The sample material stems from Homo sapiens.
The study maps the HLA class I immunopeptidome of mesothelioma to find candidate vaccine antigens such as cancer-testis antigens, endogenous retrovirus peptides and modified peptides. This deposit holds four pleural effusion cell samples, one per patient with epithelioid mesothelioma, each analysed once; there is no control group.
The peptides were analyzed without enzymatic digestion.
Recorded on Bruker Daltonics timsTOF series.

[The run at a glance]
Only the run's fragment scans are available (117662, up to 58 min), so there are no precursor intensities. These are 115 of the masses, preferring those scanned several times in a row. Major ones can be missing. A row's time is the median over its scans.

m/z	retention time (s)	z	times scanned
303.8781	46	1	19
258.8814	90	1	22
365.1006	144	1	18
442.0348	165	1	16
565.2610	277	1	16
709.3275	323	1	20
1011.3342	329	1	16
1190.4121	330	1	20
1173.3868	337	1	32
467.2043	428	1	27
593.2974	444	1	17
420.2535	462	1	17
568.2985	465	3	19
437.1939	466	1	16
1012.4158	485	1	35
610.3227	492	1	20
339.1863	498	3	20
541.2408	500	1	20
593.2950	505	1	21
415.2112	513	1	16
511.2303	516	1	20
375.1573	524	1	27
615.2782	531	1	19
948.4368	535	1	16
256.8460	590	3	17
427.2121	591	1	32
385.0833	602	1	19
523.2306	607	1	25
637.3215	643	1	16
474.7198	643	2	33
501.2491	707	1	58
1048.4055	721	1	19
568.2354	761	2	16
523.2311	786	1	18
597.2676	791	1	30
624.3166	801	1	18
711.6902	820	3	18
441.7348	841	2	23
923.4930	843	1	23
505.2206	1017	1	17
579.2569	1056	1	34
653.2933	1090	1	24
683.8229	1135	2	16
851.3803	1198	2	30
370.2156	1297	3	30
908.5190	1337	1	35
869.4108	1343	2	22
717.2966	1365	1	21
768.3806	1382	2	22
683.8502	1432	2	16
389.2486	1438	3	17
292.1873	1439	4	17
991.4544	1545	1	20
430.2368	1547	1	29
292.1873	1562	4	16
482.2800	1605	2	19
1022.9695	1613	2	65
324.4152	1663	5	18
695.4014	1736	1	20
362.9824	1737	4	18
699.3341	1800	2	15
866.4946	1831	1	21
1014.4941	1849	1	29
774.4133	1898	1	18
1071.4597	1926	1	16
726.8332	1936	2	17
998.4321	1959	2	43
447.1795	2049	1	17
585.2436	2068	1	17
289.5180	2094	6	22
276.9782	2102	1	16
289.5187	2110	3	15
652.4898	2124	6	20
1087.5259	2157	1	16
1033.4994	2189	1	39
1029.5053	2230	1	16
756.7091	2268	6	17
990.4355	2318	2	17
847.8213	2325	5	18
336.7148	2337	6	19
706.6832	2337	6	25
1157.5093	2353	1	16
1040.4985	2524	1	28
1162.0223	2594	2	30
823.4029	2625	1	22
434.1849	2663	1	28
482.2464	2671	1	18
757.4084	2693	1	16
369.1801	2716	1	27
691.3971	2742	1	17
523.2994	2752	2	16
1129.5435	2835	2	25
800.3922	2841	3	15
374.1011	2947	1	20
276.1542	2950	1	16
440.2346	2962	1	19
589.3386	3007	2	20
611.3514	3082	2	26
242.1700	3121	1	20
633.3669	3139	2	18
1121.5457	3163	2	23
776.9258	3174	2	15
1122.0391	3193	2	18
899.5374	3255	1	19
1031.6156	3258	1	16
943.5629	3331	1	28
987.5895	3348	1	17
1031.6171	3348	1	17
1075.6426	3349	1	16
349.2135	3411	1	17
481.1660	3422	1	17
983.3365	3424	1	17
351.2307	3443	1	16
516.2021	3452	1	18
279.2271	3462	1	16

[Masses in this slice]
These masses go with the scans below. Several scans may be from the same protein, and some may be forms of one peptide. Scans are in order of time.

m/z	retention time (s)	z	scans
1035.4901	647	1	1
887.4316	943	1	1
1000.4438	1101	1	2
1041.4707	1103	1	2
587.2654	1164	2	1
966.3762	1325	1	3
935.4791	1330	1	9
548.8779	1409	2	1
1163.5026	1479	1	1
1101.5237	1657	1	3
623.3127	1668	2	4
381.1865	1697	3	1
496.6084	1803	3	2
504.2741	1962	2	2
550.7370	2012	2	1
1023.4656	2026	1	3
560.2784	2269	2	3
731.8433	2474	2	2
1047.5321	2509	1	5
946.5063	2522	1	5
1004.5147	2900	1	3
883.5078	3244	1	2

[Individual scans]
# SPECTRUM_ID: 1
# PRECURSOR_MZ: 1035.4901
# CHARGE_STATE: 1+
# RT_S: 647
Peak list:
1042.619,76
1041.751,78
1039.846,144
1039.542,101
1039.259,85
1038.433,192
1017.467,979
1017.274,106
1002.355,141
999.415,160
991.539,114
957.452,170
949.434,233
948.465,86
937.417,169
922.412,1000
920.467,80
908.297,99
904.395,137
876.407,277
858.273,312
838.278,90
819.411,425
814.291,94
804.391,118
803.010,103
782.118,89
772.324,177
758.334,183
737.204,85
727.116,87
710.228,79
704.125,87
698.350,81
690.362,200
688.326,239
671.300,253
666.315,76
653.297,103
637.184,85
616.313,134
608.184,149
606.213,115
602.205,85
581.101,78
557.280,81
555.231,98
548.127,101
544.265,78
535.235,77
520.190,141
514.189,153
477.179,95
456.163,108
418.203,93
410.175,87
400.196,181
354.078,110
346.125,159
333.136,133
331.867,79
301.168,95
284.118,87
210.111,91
Interpretation: SEEVSRSEL
Confidence in the match: confident
From: Caspase-8 (CASP8, Q14790)
Annotated peaks:
m/z 690.362: y6
m/z 819.411: y7
m/z 948.465: y8
m/z 346.125: b3
m/z 688.326: b6
m/z 904.395: b8
m/z 671.300: b6-17
m/z 758.334: b7-17
m/z 876.407: a8
m/z 1017.467: prec-18

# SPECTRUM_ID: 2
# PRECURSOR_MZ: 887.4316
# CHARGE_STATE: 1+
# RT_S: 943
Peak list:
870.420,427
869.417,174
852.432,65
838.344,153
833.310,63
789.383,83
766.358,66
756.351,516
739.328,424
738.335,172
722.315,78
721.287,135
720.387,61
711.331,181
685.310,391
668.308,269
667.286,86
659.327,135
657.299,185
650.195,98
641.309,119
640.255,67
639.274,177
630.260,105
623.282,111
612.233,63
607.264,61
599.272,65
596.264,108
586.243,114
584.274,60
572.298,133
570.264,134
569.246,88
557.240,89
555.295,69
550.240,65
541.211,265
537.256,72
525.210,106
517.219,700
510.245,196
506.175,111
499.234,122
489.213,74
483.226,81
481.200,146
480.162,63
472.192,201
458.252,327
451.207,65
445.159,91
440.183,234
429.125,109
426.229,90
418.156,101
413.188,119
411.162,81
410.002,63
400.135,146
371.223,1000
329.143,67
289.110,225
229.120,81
Interpretation: VESNSPAAL
Confidence in the match: fairly confident
From: Golgi reassembly-stacking protein 2 (GORASP2, Q9H8Y8)
Annotated peaks:
m/z 371.223: y4
m/z 458.252: y5
m/z 572.298: y6
m/z 659.327: y7
m/z 229.120: b2
m/z 517.219: b5
m/z 685.310: b7
m/z 756.351: b8
m/z 641.309: y7-18
m/z 596.264: b6-18
m/z 667.286: b7-18
m/z 738.335: b8-18
m/z 739.328: b8-17
m/z 869.417: prec-18
m/z 870.420: prec-17
m/z 289.110: int SNS
m/z 418.156: int ESNS

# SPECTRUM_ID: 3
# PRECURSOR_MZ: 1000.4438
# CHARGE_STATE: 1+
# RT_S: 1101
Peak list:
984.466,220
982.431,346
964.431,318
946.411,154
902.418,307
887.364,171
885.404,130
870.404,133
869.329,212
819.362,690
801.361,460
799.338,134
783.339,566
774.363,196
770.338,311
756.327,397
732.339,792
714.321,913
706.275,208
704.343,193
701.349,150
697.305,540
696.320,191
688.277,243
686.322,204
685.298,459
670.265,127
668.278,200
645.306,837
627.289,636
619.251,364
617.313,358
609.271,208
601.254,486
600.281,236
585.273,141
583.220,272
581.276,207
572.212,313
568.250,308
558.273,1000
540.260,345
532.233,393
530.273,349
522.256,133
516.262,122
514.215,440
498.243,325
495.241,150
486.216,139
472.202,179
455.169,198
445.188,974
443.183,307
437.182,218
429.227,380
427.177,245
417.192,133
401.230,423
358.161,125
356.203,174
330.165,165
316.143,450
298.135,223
Interpretation: LSDLESSSY
Confidence in the match: confident
From: Nuclear factor 1 A-type (NFIA, Q12857)
Annotated peaks:
m/z 443.183: y4
m/z 572.212: y5
m/z 685.298: y6
m/z 887.364: y8
m/z 316.143: b3
m/z 429.227: b4
m/z 558.273: b5
m/z 645.306: b6
m/z 732.339: b7
m/z 819.362: b8
m/z 869.329: y8-18
m/z 540.260: b5-18
m/z 627.289: b6-18
m/z 714.321: b7-18
m/z 801.361: b8-18
m/z 401.230: a4
m/z 530.273: a5
m/z 617.313: a6
m/z 704.343: a7
m/z 982.431: prec-18
m/z 330.165: int LES
m/z 358.161: int DLE
m/z 417.192: int LESS
m/z 445.188: int SDLE

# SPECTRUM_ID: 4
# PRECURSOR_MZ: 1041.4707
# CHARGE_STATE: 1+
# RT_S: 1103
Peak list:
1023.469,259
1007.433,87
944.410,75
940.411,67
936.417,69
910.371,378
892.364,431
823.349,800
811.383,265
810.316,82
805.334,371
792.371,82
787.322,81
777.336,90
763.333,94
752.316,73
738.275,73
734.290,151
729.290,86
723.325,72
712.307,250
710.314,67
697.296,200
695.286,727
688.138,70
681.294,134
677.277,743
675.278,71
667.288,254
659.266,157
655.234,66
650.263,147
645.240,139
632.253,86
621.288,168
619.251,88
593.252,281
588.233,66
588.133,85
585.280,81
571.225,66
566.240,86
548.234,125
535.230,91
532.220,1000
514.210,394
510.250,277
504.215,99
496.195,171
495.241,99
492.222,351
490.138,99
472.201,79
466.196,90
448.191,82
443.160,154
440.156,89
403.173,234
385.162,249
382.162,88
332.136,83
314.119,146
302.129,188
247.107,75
Interpretation: TETAEYQSL
Confidence in the match: confident
From: Latent-transforming growth factor beta-binding protein 4 (LTBP4, Q8N2S1)
Annotated peaks:
m/z 510.250: y4
m/z 710.314: y6
m/z 811.383: y7
m/z 940.411: y8
m/z 332.136: b3
m/z 403.173: b4
m/z 532.220: b5
m/z 695.286: b6
m/z 823.349: b7
m/z 910.371: b8
m/z 492.222: y4-18
m/z 621.288: y5-18
m/z 385.162: b4-18
m/z 514.210: b5-18
m/z 677.277: b6-18
m/z 805.334: b7-18
m/z 892.364: b8-18
m/z 667.288: a6
m/z 1023.469: prec-18
m/z 302.129: int ETA

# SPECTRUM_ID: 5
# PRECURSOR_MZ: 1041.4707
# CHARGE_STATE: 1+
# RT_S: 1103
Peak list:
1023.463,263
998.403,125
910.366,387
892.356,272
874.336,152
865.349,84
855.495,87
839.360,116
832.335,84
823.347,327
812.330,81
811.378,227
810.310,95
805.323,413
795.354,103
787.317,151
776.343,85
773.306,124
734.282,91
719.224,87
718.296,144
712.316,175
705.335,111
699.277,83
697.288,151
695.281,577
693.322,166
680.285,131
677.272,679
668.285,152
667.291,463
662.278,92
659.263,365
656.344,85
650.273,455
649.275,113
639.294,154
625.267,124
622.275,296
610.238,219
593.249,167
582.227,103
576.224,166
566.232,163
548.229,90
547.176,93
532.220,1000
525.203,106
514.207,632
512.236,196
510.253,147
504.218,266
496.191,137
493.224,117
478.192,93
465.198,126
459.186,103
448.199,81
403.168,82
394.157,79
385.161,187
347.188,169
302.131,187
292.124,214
Same precursor as scan 4 and at about the same time. Recurring here: scan 4's b5, b6, b7, b8, y4 and y7.
Interpretation: TETAEYQSL
Confidence in the match: confident
From: Latent-transforming growth factor beta-binding protein 4 (LTBP4, Q8N2S1)
Annotated peaks:
m/z 347.188: y3
m/z 510.253: y4
m/z 639.294: y5
m/z 811.378: y7
m/z 532.220: b5
m/z 695.281: b6
m/z 823.347: b7
m/z 910.366: b8
m/z 493.224: y4-17
m/z 622.275: y5-17
m/z 385.161: b4-18
m/z 514.207: b5-18
m/z 677.272: b6-18
m/z 805.323: b7-18
m/z 892.356: b8-18
m/z 504.218: a5
m/z 667.291: a6
m/z 795.354: a7
m/z 1023.463: prec-18
m/z 292.124: int YQ
m/z 302.131: int ETA
m/z 465.198: int TAEY
m/z 668.285: a6 M+1

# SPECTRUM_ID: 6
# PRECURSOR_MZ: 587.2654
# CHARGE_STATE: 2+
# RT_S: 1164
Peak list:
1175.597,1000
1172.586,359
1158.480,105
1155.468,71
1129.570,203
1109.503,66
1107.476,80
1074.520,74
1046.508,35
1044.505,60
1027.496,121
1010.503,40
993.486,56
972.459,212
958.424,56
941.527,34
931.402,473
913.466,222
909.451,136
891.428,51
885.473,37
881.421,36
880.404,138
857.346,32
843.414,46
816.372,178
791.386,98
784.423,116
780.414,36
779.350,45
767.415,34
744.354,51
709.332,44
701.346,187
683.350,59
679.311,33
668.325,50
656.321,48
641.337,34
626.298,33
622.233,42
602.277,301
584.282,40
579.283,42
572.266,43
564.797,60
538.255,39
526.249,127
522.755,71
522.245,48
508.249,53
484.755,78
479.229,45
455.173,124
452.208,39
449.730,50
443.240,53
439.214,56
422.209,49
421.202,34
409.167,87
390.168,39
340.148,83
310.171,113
Interpretation: EIDDVYEKY
Confidence in the match: confident
From: Inhibitor of growth protein 2 (ING2, Q9H160)
Annotated peaks:
m/z 310.171: y2
m/z 439.214: y3
m/z 602.277: y4
m/z 701.346: y5
m/z 816.372: y6
m/z 931.402: y7
m/z 1044.505: y8
m/z 522.755: y8^2+
m/z 572.266: b5
m/z 421.202: y3-18
m/z 584.282: y4-18
m/z 683.350: y5-18
m/z 340.148: b3-18
m/z 455.173: b4-18

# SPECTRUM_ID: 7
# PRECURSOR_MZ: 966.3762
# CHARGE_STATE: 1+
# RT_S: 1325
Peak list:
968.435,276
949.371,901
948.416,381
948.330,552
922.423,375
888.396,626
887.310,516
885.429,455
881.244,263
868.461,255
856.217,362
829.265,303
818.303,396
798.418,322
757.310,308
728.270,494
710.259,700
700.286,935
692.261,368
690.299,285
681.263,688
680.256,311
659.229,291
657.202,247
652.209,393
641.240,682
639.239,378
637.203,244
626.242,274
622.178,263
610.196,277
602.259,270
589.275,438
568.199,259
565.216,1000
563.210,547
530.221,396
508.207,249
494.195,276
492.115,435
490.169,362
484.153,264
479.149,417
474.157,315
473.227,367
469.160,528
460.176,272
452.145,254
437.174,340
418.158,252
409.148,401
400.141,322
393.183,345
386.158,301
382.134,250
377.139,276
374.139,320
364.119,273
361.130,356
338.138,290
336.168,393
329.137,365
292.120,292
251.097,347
Interpretation: YSDASGFGY
Confidence in the match: confident
From: Latent-transforming growth factor beta-binding protein 4 (LTBP4, Q8N2S1)
Annotated peaks:
m/z 386.158: y3
m/z 530.221: y5
m/z 251.097: b2
m/z 437.174: b4
m/z 728.270: b7
m/z 563.210: b6-18
m/z 710.259: b7-18
m/z 338.138: a3
m/z 700.286: a7
m/z 948.330: prec-18
m/z 949.371: prec-17

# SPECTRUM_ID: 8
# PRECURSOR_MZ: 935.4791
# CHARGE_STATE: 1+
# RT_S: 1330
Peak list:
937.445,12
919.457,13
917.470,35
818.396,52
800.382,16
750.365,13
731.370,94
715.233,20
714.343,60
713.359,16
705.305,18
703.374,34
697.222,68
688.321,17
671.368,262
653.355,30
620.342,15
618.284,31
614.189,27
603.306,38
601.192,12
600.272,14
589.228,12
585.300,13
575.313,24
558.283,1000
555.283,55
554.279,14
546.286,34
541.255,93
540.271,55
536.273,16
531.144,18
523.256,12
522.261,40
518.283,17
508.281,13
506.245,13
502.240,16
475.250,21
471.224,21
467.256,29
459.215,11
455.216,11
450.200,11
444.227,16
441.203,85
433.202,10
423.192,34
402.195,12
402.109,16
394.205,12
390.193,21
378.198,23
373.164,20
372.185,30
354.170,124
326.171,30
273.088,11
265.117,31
Interpretation: TYLPAGQSV
Confidence in the match: confident
From: Prohibitin 1 (PHB1, P35232)
Annotated peaks:
m/z 390.193: y4
m/z 558.283: y6
m/z 671.368: y7
m/z 265.117: b2
m/z 378.198: b3
m/z 475.250: b4
m/z 546.286: b5
m/z 603.306: b6
m/z 731.370: b7
m/z 818.396: b8
m/z 372.185: y4-18
m/z 373.164: y4-17
m/z 540.271: y6-18
m/z 541.255: y6-17
m/z 653.355: y7-18
m/z 585.300: b6-18
m/z 713.359: b7-18
m/z 714.343: b7-17
m/z 800.382: b8-18
m/z 575.313: a6
m/z 703.374: a7
m/z 917.470: prec-18
m/z 354.170: int PAGQ
m/z 441.203: int PAGQS

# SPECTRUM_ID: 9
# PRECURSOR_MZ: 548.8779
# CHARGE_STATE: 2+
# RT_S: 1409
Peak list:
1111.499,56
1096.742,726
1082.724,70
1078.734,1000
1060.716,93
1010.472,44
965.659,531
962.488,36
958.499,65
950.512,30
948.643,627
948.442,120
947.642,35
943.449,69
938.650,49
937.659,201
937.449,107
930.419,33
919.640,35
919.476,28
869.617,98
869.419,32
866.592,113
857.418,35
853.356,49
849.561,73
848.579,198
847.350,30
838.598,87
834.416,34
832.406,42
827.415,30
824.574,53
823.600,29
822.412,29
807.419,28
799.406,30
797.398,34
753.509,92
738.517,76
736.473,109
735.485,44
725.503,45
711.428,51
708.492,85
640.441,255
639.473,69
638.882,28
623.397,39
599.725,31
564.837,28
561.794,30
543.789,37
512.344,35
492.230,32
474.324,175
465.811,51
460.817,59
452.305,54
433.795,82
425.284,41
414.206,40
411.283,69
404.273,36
Interpretation: QVKRKILVL
Confidence in the match: confident
From: CTD nuclear envelope phosphatase 1 (CTDNEP1, O95476)
Annotated peaks:
m/z 869.617: y7
m/z 512.344: b4
m/z 640.441: b5
m/z 753.509: b6
m/z 866.592: b7
m/z 433.795: b7^2+
m/z 965.659: b8
m/z 623.397: b5-17
m/z 735.485: b6-18
m/z 736.473: b6-17
m/z 848.579: b7-18
m/z 849.561: b7-17
m/z 425.284: b7-17^2+
m/z 947.642: b8-18
m/z 948.643: b8-17
m/z 474.324: b8-18^2+
m/z 725.503: a6
m/z 838.598: a7
m/z 937.659: a8
m/z 1096.742: prec
m/z 938.650: a8 M+1

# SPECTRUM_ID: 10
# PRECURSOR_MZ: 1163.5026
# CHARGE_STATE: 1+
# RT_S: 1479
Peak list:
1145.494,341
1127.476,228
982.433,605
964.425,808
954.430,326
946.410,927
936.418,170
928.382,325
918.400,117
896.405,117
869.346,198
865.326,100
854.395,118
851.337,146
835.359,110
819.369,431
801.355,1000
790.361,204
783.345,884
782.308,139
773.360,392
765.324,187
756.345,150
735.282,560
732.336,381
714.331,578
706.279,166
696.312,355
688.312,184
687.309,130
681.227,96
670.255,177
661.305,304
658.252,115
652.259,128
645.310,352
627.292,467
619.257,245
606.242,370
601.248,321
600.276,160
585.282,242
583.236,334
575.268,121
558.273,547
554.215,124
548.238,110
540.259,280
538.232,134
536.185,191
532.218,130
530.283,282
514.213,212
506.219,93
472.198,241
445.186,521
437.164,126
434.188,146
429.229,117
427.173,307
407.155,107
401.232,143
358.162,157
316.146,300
Relative to scan 3, this peptide measures about 163.06 Da heavier. Shared peaks include scan 3's b3, b4, b5, b6, b7 and b8. Moved by the same mass: scan 3's y4 to 606.242 (y5 here), y5 to 735.282 (y6 here).
Interpretation: LSDLESSSYY
Confidence in the match: confident
From: Nuclear factor 1 A-type (NFIA, Q12857)
Annotated peaks:
m/z 606.242: y5
m/z 735.282: y6
m/z 316.146: b3
m/z 429.229: b4
m/z 558.273: b5
m/z 645.310: b6
m/z 732.336: b7
m/z 819.369: b8
m/z 982.433: b9
m/z 540.259: b5-18
m/z 627.292: b6-18
m/z 714.331: b7-18
m/z 801.355: b8-18
m/z 964.425: b9-18
m/z 401.232: a4
m/z 530.283: a5
m/z 954.430: a9
m/z 1145.494: prec-18
m/z 358.162: int DLE
m/z 445.186: int SDLE

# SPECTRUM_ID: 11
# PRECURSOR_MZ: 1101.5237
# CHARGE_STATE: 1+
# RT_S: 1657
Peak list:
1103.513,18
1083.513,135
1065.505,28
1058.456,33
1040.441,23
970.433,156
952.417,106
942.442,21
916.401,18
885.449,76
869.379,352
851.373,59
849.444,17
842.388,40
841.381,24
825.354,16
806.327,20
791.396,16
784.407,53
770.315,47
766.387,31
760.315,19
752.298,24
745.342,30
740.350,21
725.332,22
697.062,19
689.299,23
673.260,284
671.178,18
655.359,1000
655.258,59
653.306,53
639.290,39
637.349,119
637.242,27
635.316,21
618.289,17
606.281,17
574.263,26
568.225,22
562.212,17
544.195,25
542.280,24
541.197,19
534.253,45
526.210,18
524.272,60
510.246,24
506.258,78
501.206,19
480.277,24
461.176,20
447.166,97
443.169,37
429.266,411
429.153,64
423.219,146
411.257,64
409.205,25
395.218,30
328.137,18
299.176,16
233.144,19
Interpretation: SETEPEPVTL
Confidence in the match: confident
From: Homocysteine-responsive endoplasmic reticulum-resident ubiquitin-like domain member 1 protein (HERPUD1, Q15011)
Annotated peaks:
m/z 233.144: y2
m/z 429.266: y4
m/z 655.359: y6
m/z 784.407: y7
m/z 885.449: y8
m/z 447.166: b4
m/z 673.260: b6
m/z 770.315: b7
m/z 869.379: b8
m/z 970.433: b9
m/z 411.257: y4-18
m/z 637.349: y6-18
m/z 766.387: y7-18
m/z 526.210: b5-18
m/z 655.258: b6-18
m/z 752.298: b7-18
m/z 851.373: b8-18
m/z 952.417: b9-18
m/z 841.381: a8
m/z 942.442: a9
m/z 1083.513: prec-18
m/z 423.219: int PEPV
m/z 524.272: int PEPVT

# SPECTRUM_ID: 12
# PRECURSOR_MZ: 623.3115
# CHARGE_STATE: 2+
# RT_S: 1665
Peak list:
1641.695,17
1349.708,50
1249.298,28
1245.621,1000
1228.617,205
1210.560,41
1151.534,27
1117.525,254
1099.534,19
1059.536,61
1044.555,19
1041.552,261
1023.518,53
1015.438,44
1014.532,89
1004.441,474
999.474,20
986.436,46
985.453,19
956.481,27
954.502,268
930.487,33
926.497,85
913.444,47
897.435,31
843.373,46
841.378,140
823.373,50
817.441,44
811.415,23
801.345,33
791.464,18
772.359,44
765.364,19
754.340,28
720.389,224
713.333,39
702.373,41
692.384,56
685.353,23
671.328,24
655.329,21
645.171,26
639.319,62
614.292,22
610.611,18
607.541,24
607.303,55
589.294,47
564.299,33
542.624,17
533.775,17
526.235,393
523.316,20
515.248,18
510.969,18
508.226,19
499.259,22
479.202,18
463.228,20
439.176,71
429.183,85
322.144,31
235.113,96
Interpretation: KLYSDIPHSW
Confidence in the match: confident
From: Probable JmjC domain-containing histone demethylation protein 2C (JMJD1C, Q15652)
Annotated peaks:
m/z 429.183: y3
m/z 526.235: y4
m/z 639.319: y5
m/z 754.340: y6
m/z 841.378: y7
m/z 1004.441: y8
m/z 1117.525: y9
m/z 607.303: b5
m/z 720.389: b6
m/z 817.441: b7
m/z 954.502: b8
m/z 508.226: y4-18
m/z 823.373: y7-18
m/z 986.436: y8-18
m/z 589.294: b5-18
m/z 702.373: b6-18
m/z 1023.518: b9-18
m/z 692.384: a6
m/z 926.497: a8
m/z 1245.621: prec
m/z 235.113: int PH
m/z 322.144: int PHS
m/z 463.228: int DIPH

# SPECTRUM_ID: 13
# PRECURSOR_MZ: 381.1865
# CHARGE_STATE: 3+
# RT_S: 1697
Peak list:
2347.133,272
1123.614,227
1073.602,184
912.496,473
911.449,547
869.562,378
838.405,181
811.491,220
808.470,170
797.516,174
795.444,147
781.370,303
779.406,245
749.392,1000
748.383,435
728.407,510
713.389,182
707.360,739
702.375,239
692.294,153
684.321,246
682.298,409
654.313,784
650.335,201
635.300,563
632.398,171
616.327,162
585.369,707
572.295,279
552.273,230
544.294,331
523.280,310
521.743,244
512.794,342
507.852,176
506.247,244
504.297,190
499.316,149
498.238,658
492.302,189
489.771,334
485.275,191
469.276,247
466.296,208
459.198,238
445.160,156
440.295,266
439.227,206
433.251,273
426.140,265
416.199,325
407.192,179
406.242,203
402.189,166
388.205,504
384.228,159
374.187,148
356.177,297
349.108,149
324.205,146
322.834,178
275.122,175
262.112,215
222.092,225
Interpretation: VMYLHHVGW
Confidence in the match: confident
From: Homocysteine-responsive endoplasmic reticulum-resident ubiquitin-like domain member 1 protein (HERPUD1, Q15011)
Annotated peaks:
m/z 262.112: y2
m/z 498.238: y4
m/z 635.300: y5
m/z 748.383: y6
m/z 911.449: y7
m/z 521.743: y8^2+
m/z 781.370: b6

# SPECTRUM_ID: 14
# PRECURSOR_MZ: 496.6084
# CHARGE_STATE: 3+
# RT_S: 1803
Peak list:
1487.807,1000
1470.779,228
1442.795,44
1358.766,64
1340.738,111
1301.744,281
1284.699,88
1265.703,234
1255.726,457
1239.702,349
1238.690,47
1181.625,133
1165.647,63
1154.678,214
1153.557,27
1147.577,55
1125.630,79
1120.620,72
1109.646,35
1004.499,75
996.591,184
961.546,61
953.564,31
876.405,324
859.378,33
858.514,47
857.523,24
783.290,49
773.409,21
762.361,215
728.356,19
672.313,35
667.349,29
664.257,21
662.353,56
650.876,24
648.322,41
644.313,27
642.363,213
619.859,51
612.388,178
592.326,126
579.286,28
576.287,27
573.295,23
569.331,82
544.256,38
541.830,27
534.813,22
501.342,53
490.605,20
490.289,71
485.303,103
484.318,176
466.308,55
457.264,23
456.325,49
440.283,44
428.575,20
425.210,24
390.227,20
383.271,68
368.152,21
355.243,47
Interpretation: RLLTKNNRWTW
Confidence in the match: confident
From: Aryl hydrocarbon receptor (AHR, P35869)
Annotated peaks:
m/z 648.322: y4
m/z 762.361: y5
m/z 876.405: y6
m/z 1004.499: y7
m/z 383.271: b3
m/z 484.318: b4
m/z 996.591: b8
m/z 642.363: b10^2+
m/z 859.378: y6-17
m/z 466.308: b4-18
m/z 490.289: b8-17^2+
m/z 1165.647: b9-17
m/z 1265.703: b10-18
m/z 456.325: a4
m/z 490.605: prec-18^3+
m/z 1487.807: prec

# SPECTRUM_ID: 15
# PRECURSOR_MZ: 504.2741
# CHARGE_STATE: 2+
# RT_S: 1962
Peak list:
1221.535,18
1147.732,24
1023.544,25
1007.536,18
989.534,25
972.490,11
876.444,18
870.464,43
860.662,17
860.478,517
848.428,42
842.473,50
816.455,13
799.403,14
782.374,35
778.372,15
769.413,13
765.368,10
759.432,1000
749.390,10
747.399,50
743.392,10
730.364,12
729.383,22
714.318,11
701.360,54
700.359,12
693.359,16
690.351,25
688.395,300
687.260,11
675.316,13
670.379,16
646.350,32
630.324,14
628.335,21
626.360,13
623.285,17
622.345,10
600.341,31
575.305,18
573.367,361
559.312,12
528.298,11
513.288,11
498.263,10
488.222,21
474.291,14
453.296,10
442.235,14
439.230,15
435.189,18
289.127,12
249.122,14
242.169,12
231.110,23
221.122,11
Interpretation: FTADVRSVL
Confidence in the match: confident
From: CTD nuclear envelope phosphatase 1 (CTDNEP1, O95476)
Annotated peaks:
m/z 573.367: y5
m/z 688.395: y6
m/z 759.432: y7
m/z 860.478: y8
m/z 249.122: b2
m/z 435.189: b4
m/z 690.351: b6
m/z 876.444: b8
m/z 670.379: y6-18
m/z 842.473: y8-18
m/z 231.110: b2-18
m/z 1007.536: prec
m/z 442.235: int ADVR

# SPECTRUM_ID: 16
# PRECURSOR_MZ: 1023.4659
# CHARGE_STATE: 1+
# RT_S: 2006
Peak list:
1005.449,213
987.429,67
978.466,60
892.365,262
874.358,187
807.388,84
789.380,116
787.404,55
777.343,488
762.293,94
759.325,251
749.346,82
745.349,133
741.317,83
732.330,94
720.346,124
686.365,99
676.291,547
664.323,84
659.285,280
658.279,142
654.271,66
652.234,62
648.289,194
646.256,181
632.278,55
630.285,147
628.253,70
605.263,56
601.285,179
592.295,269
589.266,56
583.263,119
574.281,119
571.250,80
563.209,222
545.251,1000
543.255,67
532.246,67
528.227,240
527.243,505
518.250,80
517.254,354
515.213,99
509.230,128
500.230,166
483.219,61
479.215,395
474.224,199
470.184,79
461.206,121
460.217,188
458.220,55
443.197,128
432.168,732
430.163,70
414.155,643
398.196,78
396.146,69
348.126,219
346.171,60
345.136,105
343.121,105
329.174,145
Interpretation: SESGAIMTDL
Confidence in the match: confident
From: Phosducin-like protein 3 (PDCL3, Q9H2J4)
Annotated peaks:
m/z 479.215: y4
m/z 592.295: y5
m/z 720.346: y7
m/z 807.388: y8
m/z 432.168: b5
m/z 545.251: b6
m/z 676.291: b7
m/z 777.343: b8
m/z 892.365: b9
m/z 461.206: y4-18
m/z 574.281: y5-18
m/z 789.380: y8-18
m/z 414.155: b5-18
m/z 527.243: b6-18
m/z 658.279: b7-18
m/z 759.325: b8-18
m/z 874.358: b9-18
m/z 517.254: a6
m/z 648.289: a7
m/z 749.346: a8
m/z 1005.449: prec-18
m/z 329.174: int SGAI
m/z 345.136: int ESGA
m/z 346.171: int IMT
m/z 518.250: a6 M+1

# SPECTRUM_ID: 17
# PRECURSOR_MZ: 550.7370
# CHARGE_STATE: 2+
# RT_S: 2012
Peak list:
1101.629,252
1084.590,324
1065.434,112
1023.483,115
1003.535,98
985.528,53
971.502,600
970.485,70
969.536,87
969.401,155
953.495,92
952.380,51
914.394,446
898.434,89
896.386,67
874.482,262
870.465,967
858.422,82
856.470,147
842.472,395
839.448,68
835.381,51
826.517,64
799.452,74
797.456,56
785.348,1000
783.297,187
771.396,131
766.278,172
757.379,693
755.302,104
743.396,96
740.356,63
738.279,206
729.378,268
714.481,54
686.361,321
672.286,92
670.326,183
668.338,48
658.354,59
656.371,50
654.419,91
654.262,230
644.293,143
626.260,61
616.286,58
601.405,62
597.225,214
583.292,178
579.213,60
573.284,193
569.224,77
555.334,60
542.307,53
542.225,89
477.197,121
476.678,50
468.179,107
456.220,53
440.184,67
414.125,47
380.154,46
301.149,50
Interpretation: WEDSAGHWL
Confidence in the match: confident
From: Nucleoside diphosphate kinase 3 (NME3, Q13232)
Annotated peaks:
m/z 583.292: y5
m/z 670.326: y6
m/z 785.348: y7
m/z 914.394: y8
m/z 783.297: b7
m/z 896.386: y8-18
m/z 755.302: a7
m/z 542.225: prec-17^2+

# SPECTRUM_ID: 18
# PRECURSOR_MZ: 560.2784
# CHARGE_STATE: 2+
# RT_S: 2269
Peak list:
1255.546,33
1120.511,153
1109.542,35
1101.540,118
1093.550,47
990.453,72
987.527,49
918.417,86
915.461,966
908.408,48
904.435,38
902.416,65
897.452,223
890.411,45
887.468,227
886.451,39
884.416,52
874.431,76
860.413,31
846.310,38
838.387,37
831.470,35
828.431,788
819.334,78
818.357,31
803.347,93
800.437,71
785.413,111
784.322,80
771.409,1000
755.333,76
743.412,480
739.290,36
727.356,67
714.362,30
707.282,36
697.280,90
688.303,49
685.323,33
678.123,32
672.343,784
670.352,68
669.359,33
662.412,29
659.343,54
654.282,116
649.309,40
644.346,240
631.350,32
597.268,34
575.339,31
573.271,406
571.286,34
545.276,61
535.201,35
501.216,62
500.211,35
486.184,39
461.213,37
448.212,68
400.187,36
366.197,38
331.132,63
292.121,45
Interpretation: RTWEVVGSW
Confidence in the match: confident
From: Glutamate receptor ionotropic, NMDA 2D (GRIN2D, O15399)
Annotated peaks:
m/z 292.121: y2
m/z 448.212: y4
m/z 573.271: b4
m/z 672.343: b5
m/z 771.409: b6
m/z 828.431: b7
m/z 915.461: b8
m/z 331.132: y3-18
m/z 897.452: b8-18
m/z 545.276: a4
m/z 644.346: a5
m/z 743.412: a6
m/z 800.437: a7
m/z 887.468: a8

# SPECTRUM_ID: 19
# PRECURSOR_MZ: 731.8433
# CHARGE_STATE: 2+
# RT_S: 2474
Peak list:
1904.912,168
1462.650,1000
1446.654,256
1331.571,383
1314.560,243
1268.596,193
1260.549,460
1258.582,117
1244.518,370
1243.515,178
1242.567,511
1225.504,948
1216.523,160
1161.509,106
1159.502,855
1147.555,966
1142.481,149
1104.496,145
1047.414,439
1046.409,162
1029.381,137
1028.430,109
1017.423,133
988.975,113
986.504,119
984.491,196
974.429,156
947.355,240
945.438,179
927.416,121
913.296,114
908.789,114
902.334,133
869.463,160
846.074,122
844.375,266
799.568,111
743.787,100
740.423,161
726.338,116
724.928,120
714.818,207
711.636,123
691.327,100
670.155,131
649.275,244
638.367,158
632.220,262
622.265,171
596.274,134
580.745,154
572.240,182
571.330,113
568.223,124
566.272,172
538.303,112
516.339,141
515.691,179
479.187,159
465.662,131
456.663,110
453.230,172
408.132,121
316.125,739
Interpretation: WEYDESHVITAL
Confidence in the match: confident
From: Serine/threonine/tyrosine-interacting-like protein 1 (STYXL1, Q9Y6J8)
Annotated peaks:
m/z 516.339: y5
m/z 740.423: y7
m/z 869.463: y8
m/z 984.491: y9
m/z 1147.555: y10
m/z 316.125: b2
m/z 479.187: b3
m/z 947.355: b7
m/z 1046.409: b8
m/z 1159.502: b9
m/z 1260.549: b10
m/z 1331.571: b11
m/z 1258.582: y11-18
m/z 408.132: int EYD

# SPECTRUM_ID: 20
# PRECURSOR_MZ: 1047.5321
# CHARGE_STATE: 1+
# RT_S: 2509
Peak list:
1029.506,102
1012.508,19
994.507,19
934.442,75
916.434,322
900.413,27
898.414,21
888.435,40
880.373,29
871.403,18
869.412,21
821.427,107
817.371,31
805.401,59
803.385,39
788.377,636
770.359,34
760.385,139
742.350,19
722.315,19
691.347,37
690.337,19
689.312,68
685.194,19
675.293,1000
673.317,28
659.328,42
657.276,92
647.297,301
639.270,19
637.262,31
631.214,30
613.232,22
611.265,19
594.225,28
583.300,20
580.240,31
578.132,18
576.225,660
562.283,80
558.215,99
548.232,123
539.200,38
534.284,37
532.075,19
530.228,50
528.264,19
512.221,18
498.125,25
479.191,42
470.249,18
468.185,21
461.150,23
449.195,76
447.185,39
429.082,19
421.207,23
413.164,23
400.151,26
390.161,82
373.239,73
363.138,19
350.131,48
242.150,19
Interpretation: PEYGEVIQL
Confidence in the match: confident
From: Eukaryotic translation initiation factor 1b (EIF1B, O60739) (or a close relative)
Annotated peaks:
m/z 373.239: y3
m/z 821.427: y7
m/z 390.161: b3
m/z 447.185: b4
m/z 576.225: b5
m/z 675.293: b6
m/z 788.377: b7
m/z 916.434: b8
m/z 242.150: y2-18
m/z 558.215: b5-18
m/z 657.276: b6-18
m/z 770.359: b7-18
m/z 898.414: b8-18
m/z 548.232: a5
m/z 647.297: a6
m/z 760.385: a7
m/z 888.435: a8
m/z 1029.506: prec-18
m/z 350.131: int EYG
m/z 449.195: int YGEV

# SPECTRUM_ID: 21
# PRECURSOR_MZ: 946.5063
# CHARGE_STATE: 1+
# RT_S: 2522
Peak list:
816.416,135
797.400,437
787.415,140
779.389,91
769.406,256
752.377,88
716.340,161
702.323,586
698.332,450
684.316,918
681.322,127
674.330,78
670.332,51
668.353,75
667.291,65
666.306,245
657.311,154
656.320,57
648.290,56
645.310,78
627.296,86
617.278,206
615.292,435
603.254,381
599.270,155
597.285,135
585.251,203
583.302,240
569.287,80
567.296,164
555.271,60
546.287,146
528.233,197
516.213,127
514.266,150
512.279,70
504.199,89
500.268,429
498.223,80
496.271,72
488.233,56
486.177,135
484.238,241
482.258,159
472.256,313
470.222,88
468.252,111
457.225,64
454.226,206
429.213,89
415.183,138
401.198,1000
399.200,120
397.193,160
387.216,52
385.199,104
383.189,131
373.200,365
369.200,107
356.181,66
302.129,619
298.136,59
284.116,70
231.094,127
Interpretation: TEAVVDSIL
Confidence in the match: confident
From: T-complex protein 1 subunit zeta (CCT6A, P40227)
Annotated peaks:
m/z 231.094: b2
m/z 302.129: b3
m/z 401.198: b4
m/z 500.268: b5
m/z 615.292: b6
m/z 702.323: b7
m/z 383.189: b4-18
m/z 482.258: b5-18
m/z 597.285: b6-18
m/z 684.316: b7-18
m/z 797.400: b8-18
m/z 373.200: a4
m/z 674.330: a7
m/z 385.199: int AVVD

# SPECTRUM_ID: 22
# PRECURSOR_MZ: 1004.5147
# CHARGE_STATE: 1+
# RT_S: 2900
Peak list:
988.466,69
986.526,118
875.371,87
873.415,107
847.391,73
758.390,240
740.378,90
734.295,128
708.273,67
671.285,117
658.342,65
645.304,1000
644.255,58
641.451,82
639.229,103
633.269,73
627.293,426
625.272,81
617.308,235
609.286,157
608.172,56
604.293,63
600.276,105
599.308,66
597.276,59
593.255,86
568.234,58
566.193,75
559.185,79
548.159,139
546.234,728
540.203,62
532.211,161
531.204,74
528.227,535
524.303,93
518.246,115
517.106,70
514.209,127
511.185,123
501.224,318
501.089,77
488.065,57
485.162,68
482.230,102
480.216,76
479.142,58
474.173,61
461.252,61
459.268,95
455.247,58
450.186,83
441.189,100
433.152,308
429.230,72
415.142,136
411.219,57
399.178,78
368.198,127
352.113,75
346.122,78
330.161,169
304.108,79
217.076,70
Interpretation: SESELVIDL
Confidence in the match: fairly confident
Not ruled out: TDESVLIEV [doubtful]
More than one sequence is compatible with the scan.
From: MYND-type zinc finger-containing chromatin reader ZMYND8 (ZMYND8, Q9ULU4)
Annotated peaks, assuming the first:
m/z 459.268: y4
m/z 217.076: b2
m/z 304.108: b3
m/z 433.152: b4
m/z 546.234: b5
m/z 645.304: b6
m/z 758.390: b7
m/z 873.415: b8
m/z 415.142: b4-18
m/z 528.227: b5-18
m/z 627.293: b6-18
m/z 740.378: b7-18
m/z 518.246: a5
m/z 617.308: a6
m/z 986.526: prec-18
m/z 330.161: int SEL
m/z 346.122: int ESE
m/z 429.230: int SELV

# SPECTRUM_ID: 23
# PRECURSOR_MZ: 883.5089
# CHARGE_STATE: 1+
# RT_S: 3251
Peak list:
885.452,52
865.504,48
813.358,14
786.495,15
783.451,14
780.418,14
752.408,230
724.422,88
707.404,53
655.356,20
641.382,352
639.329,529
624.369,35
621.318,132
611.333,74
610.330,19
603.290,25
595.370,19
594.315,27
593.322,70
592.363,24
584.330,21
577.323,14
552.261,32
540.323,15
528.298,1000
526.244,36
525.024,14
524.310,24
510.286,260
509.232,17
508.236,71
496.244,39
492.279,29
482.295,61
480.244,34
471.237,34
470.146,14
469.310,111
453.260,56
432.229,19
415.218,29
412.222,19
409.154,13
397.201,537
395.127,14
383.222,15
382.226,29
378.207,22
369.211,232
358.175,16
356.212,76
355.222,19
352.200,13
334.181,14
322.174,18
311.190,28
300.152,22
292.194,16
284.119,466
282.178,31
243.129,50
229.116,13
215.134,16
Interpretation: LELPADLL
Confidence in the match: confident
From: Sterile alpha motif domain-containing protein 11 (SAMD11, Q96NU1)
Annotated peaks:
m/z 528.298: y5
m/z 641.382: y6
m/z 243.129: b2
m/z 356.212: b3
m/z 453.260: b4
m/z 524.310: b5
m/z 639.329: b6
m/z 752.408: b7
m/z 510.286: y5-18
m/z 621.318: b6-18
m/z 215.134: a2
m/z 611.333: a6
m/z 724.422: a7
m/z 865.504: prec-18
m/z 229.116: int DL
m/z 282.178: int LPA
m/z 284.119: int PAD
m/z 300.152: int ADL
m/z 397.201: int LPAD

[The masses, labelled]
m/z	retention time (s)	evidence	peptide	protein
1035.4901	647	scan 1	SEEVSRSEL	CASP8
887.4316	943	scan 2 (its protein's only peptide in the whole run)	VESNSPAAL	GORASP2 (rests on one peptide)
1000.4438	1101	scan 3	LSDLESSSY	NFIA
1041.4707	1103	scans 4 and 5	TETAEYQSL	LTBP4
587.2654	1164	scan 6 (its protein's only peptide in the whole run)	EIDDVYEKY	ING2 (rests on one peptide)
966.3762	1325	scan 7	YSDASGFGY	LTBP4
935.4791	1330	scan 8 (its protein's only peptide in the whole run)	TYLPAGQSV	PHB1 (rests on one peptide)
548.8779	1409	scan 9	QVKRKILVL	CTDNEP1
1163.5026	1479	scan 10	LSDLESSSYY	NFIA
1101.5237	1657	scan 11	SETEPEPVTL	HERPUD1
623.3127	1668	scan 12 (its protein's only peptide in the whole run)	KLYSDIPHSW	JMJD1C (rests on one peptide)
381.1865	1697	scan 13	VMYLHHVGW	HERPUD1
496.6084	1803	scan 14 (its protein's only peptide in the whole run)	RLLTKNNRWTW	AHR (rests on one peptide)
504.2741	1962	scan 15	FTADVRSVL	CTDNEP1
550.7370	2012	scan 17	WEDSAGHWL	NME3
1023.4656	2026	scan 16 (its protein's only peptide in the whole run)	SESGAIMTDL	PDCL3 (rests on one peptide)
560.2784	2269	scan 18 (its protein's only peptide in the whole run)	RTWEVVGSW	GRIN2D (rests on one peptide)
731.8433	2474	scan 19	WEYDESHVITAL	STYXL1
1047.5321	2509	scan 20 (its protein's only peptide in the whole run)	PEYGEVIQL	EIF1B (or a close relative) (rests on one peptide)
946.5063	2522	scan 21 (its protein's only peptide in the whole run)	TEAVVDSIL	CCT6A (rests on one peptide)
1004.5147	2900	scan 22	SESELVIDL	ZMYND8
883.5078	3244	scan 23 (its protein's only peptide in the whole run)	LELPADLL	SAMD11 (rests on one peptide)

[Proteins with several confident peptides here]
- Scans 3 and 10: 2 peptides of Nuclear factor 1 A-type (NFIA, Q12857). These scans cover residues 246-255 of its 509 residues.
- Scans 4, 5 and 7: 2 peptides of Latent-transforming growth factor beta-binding protein 4 (LTBP4, Q8N2S1). These scans cover residues 280-288 and 1226-1234 of its 1624 residues.
- Scans 9 and 15: 2 peptides of CTD nuclear envelope phosphatase 1 (CTDNEP1, O95476). These scans cover residues 58-66 and 226-234 of its 244 residues.
- Scans 11 and 13: 2 peptides of Homocysteine-responsive endoplasmic reticulum-resident ubiquitin-like domain member 1 protein (HERPUD1, Q15011). These scans cover residues 3-12 and 299-307 of its 391 residues.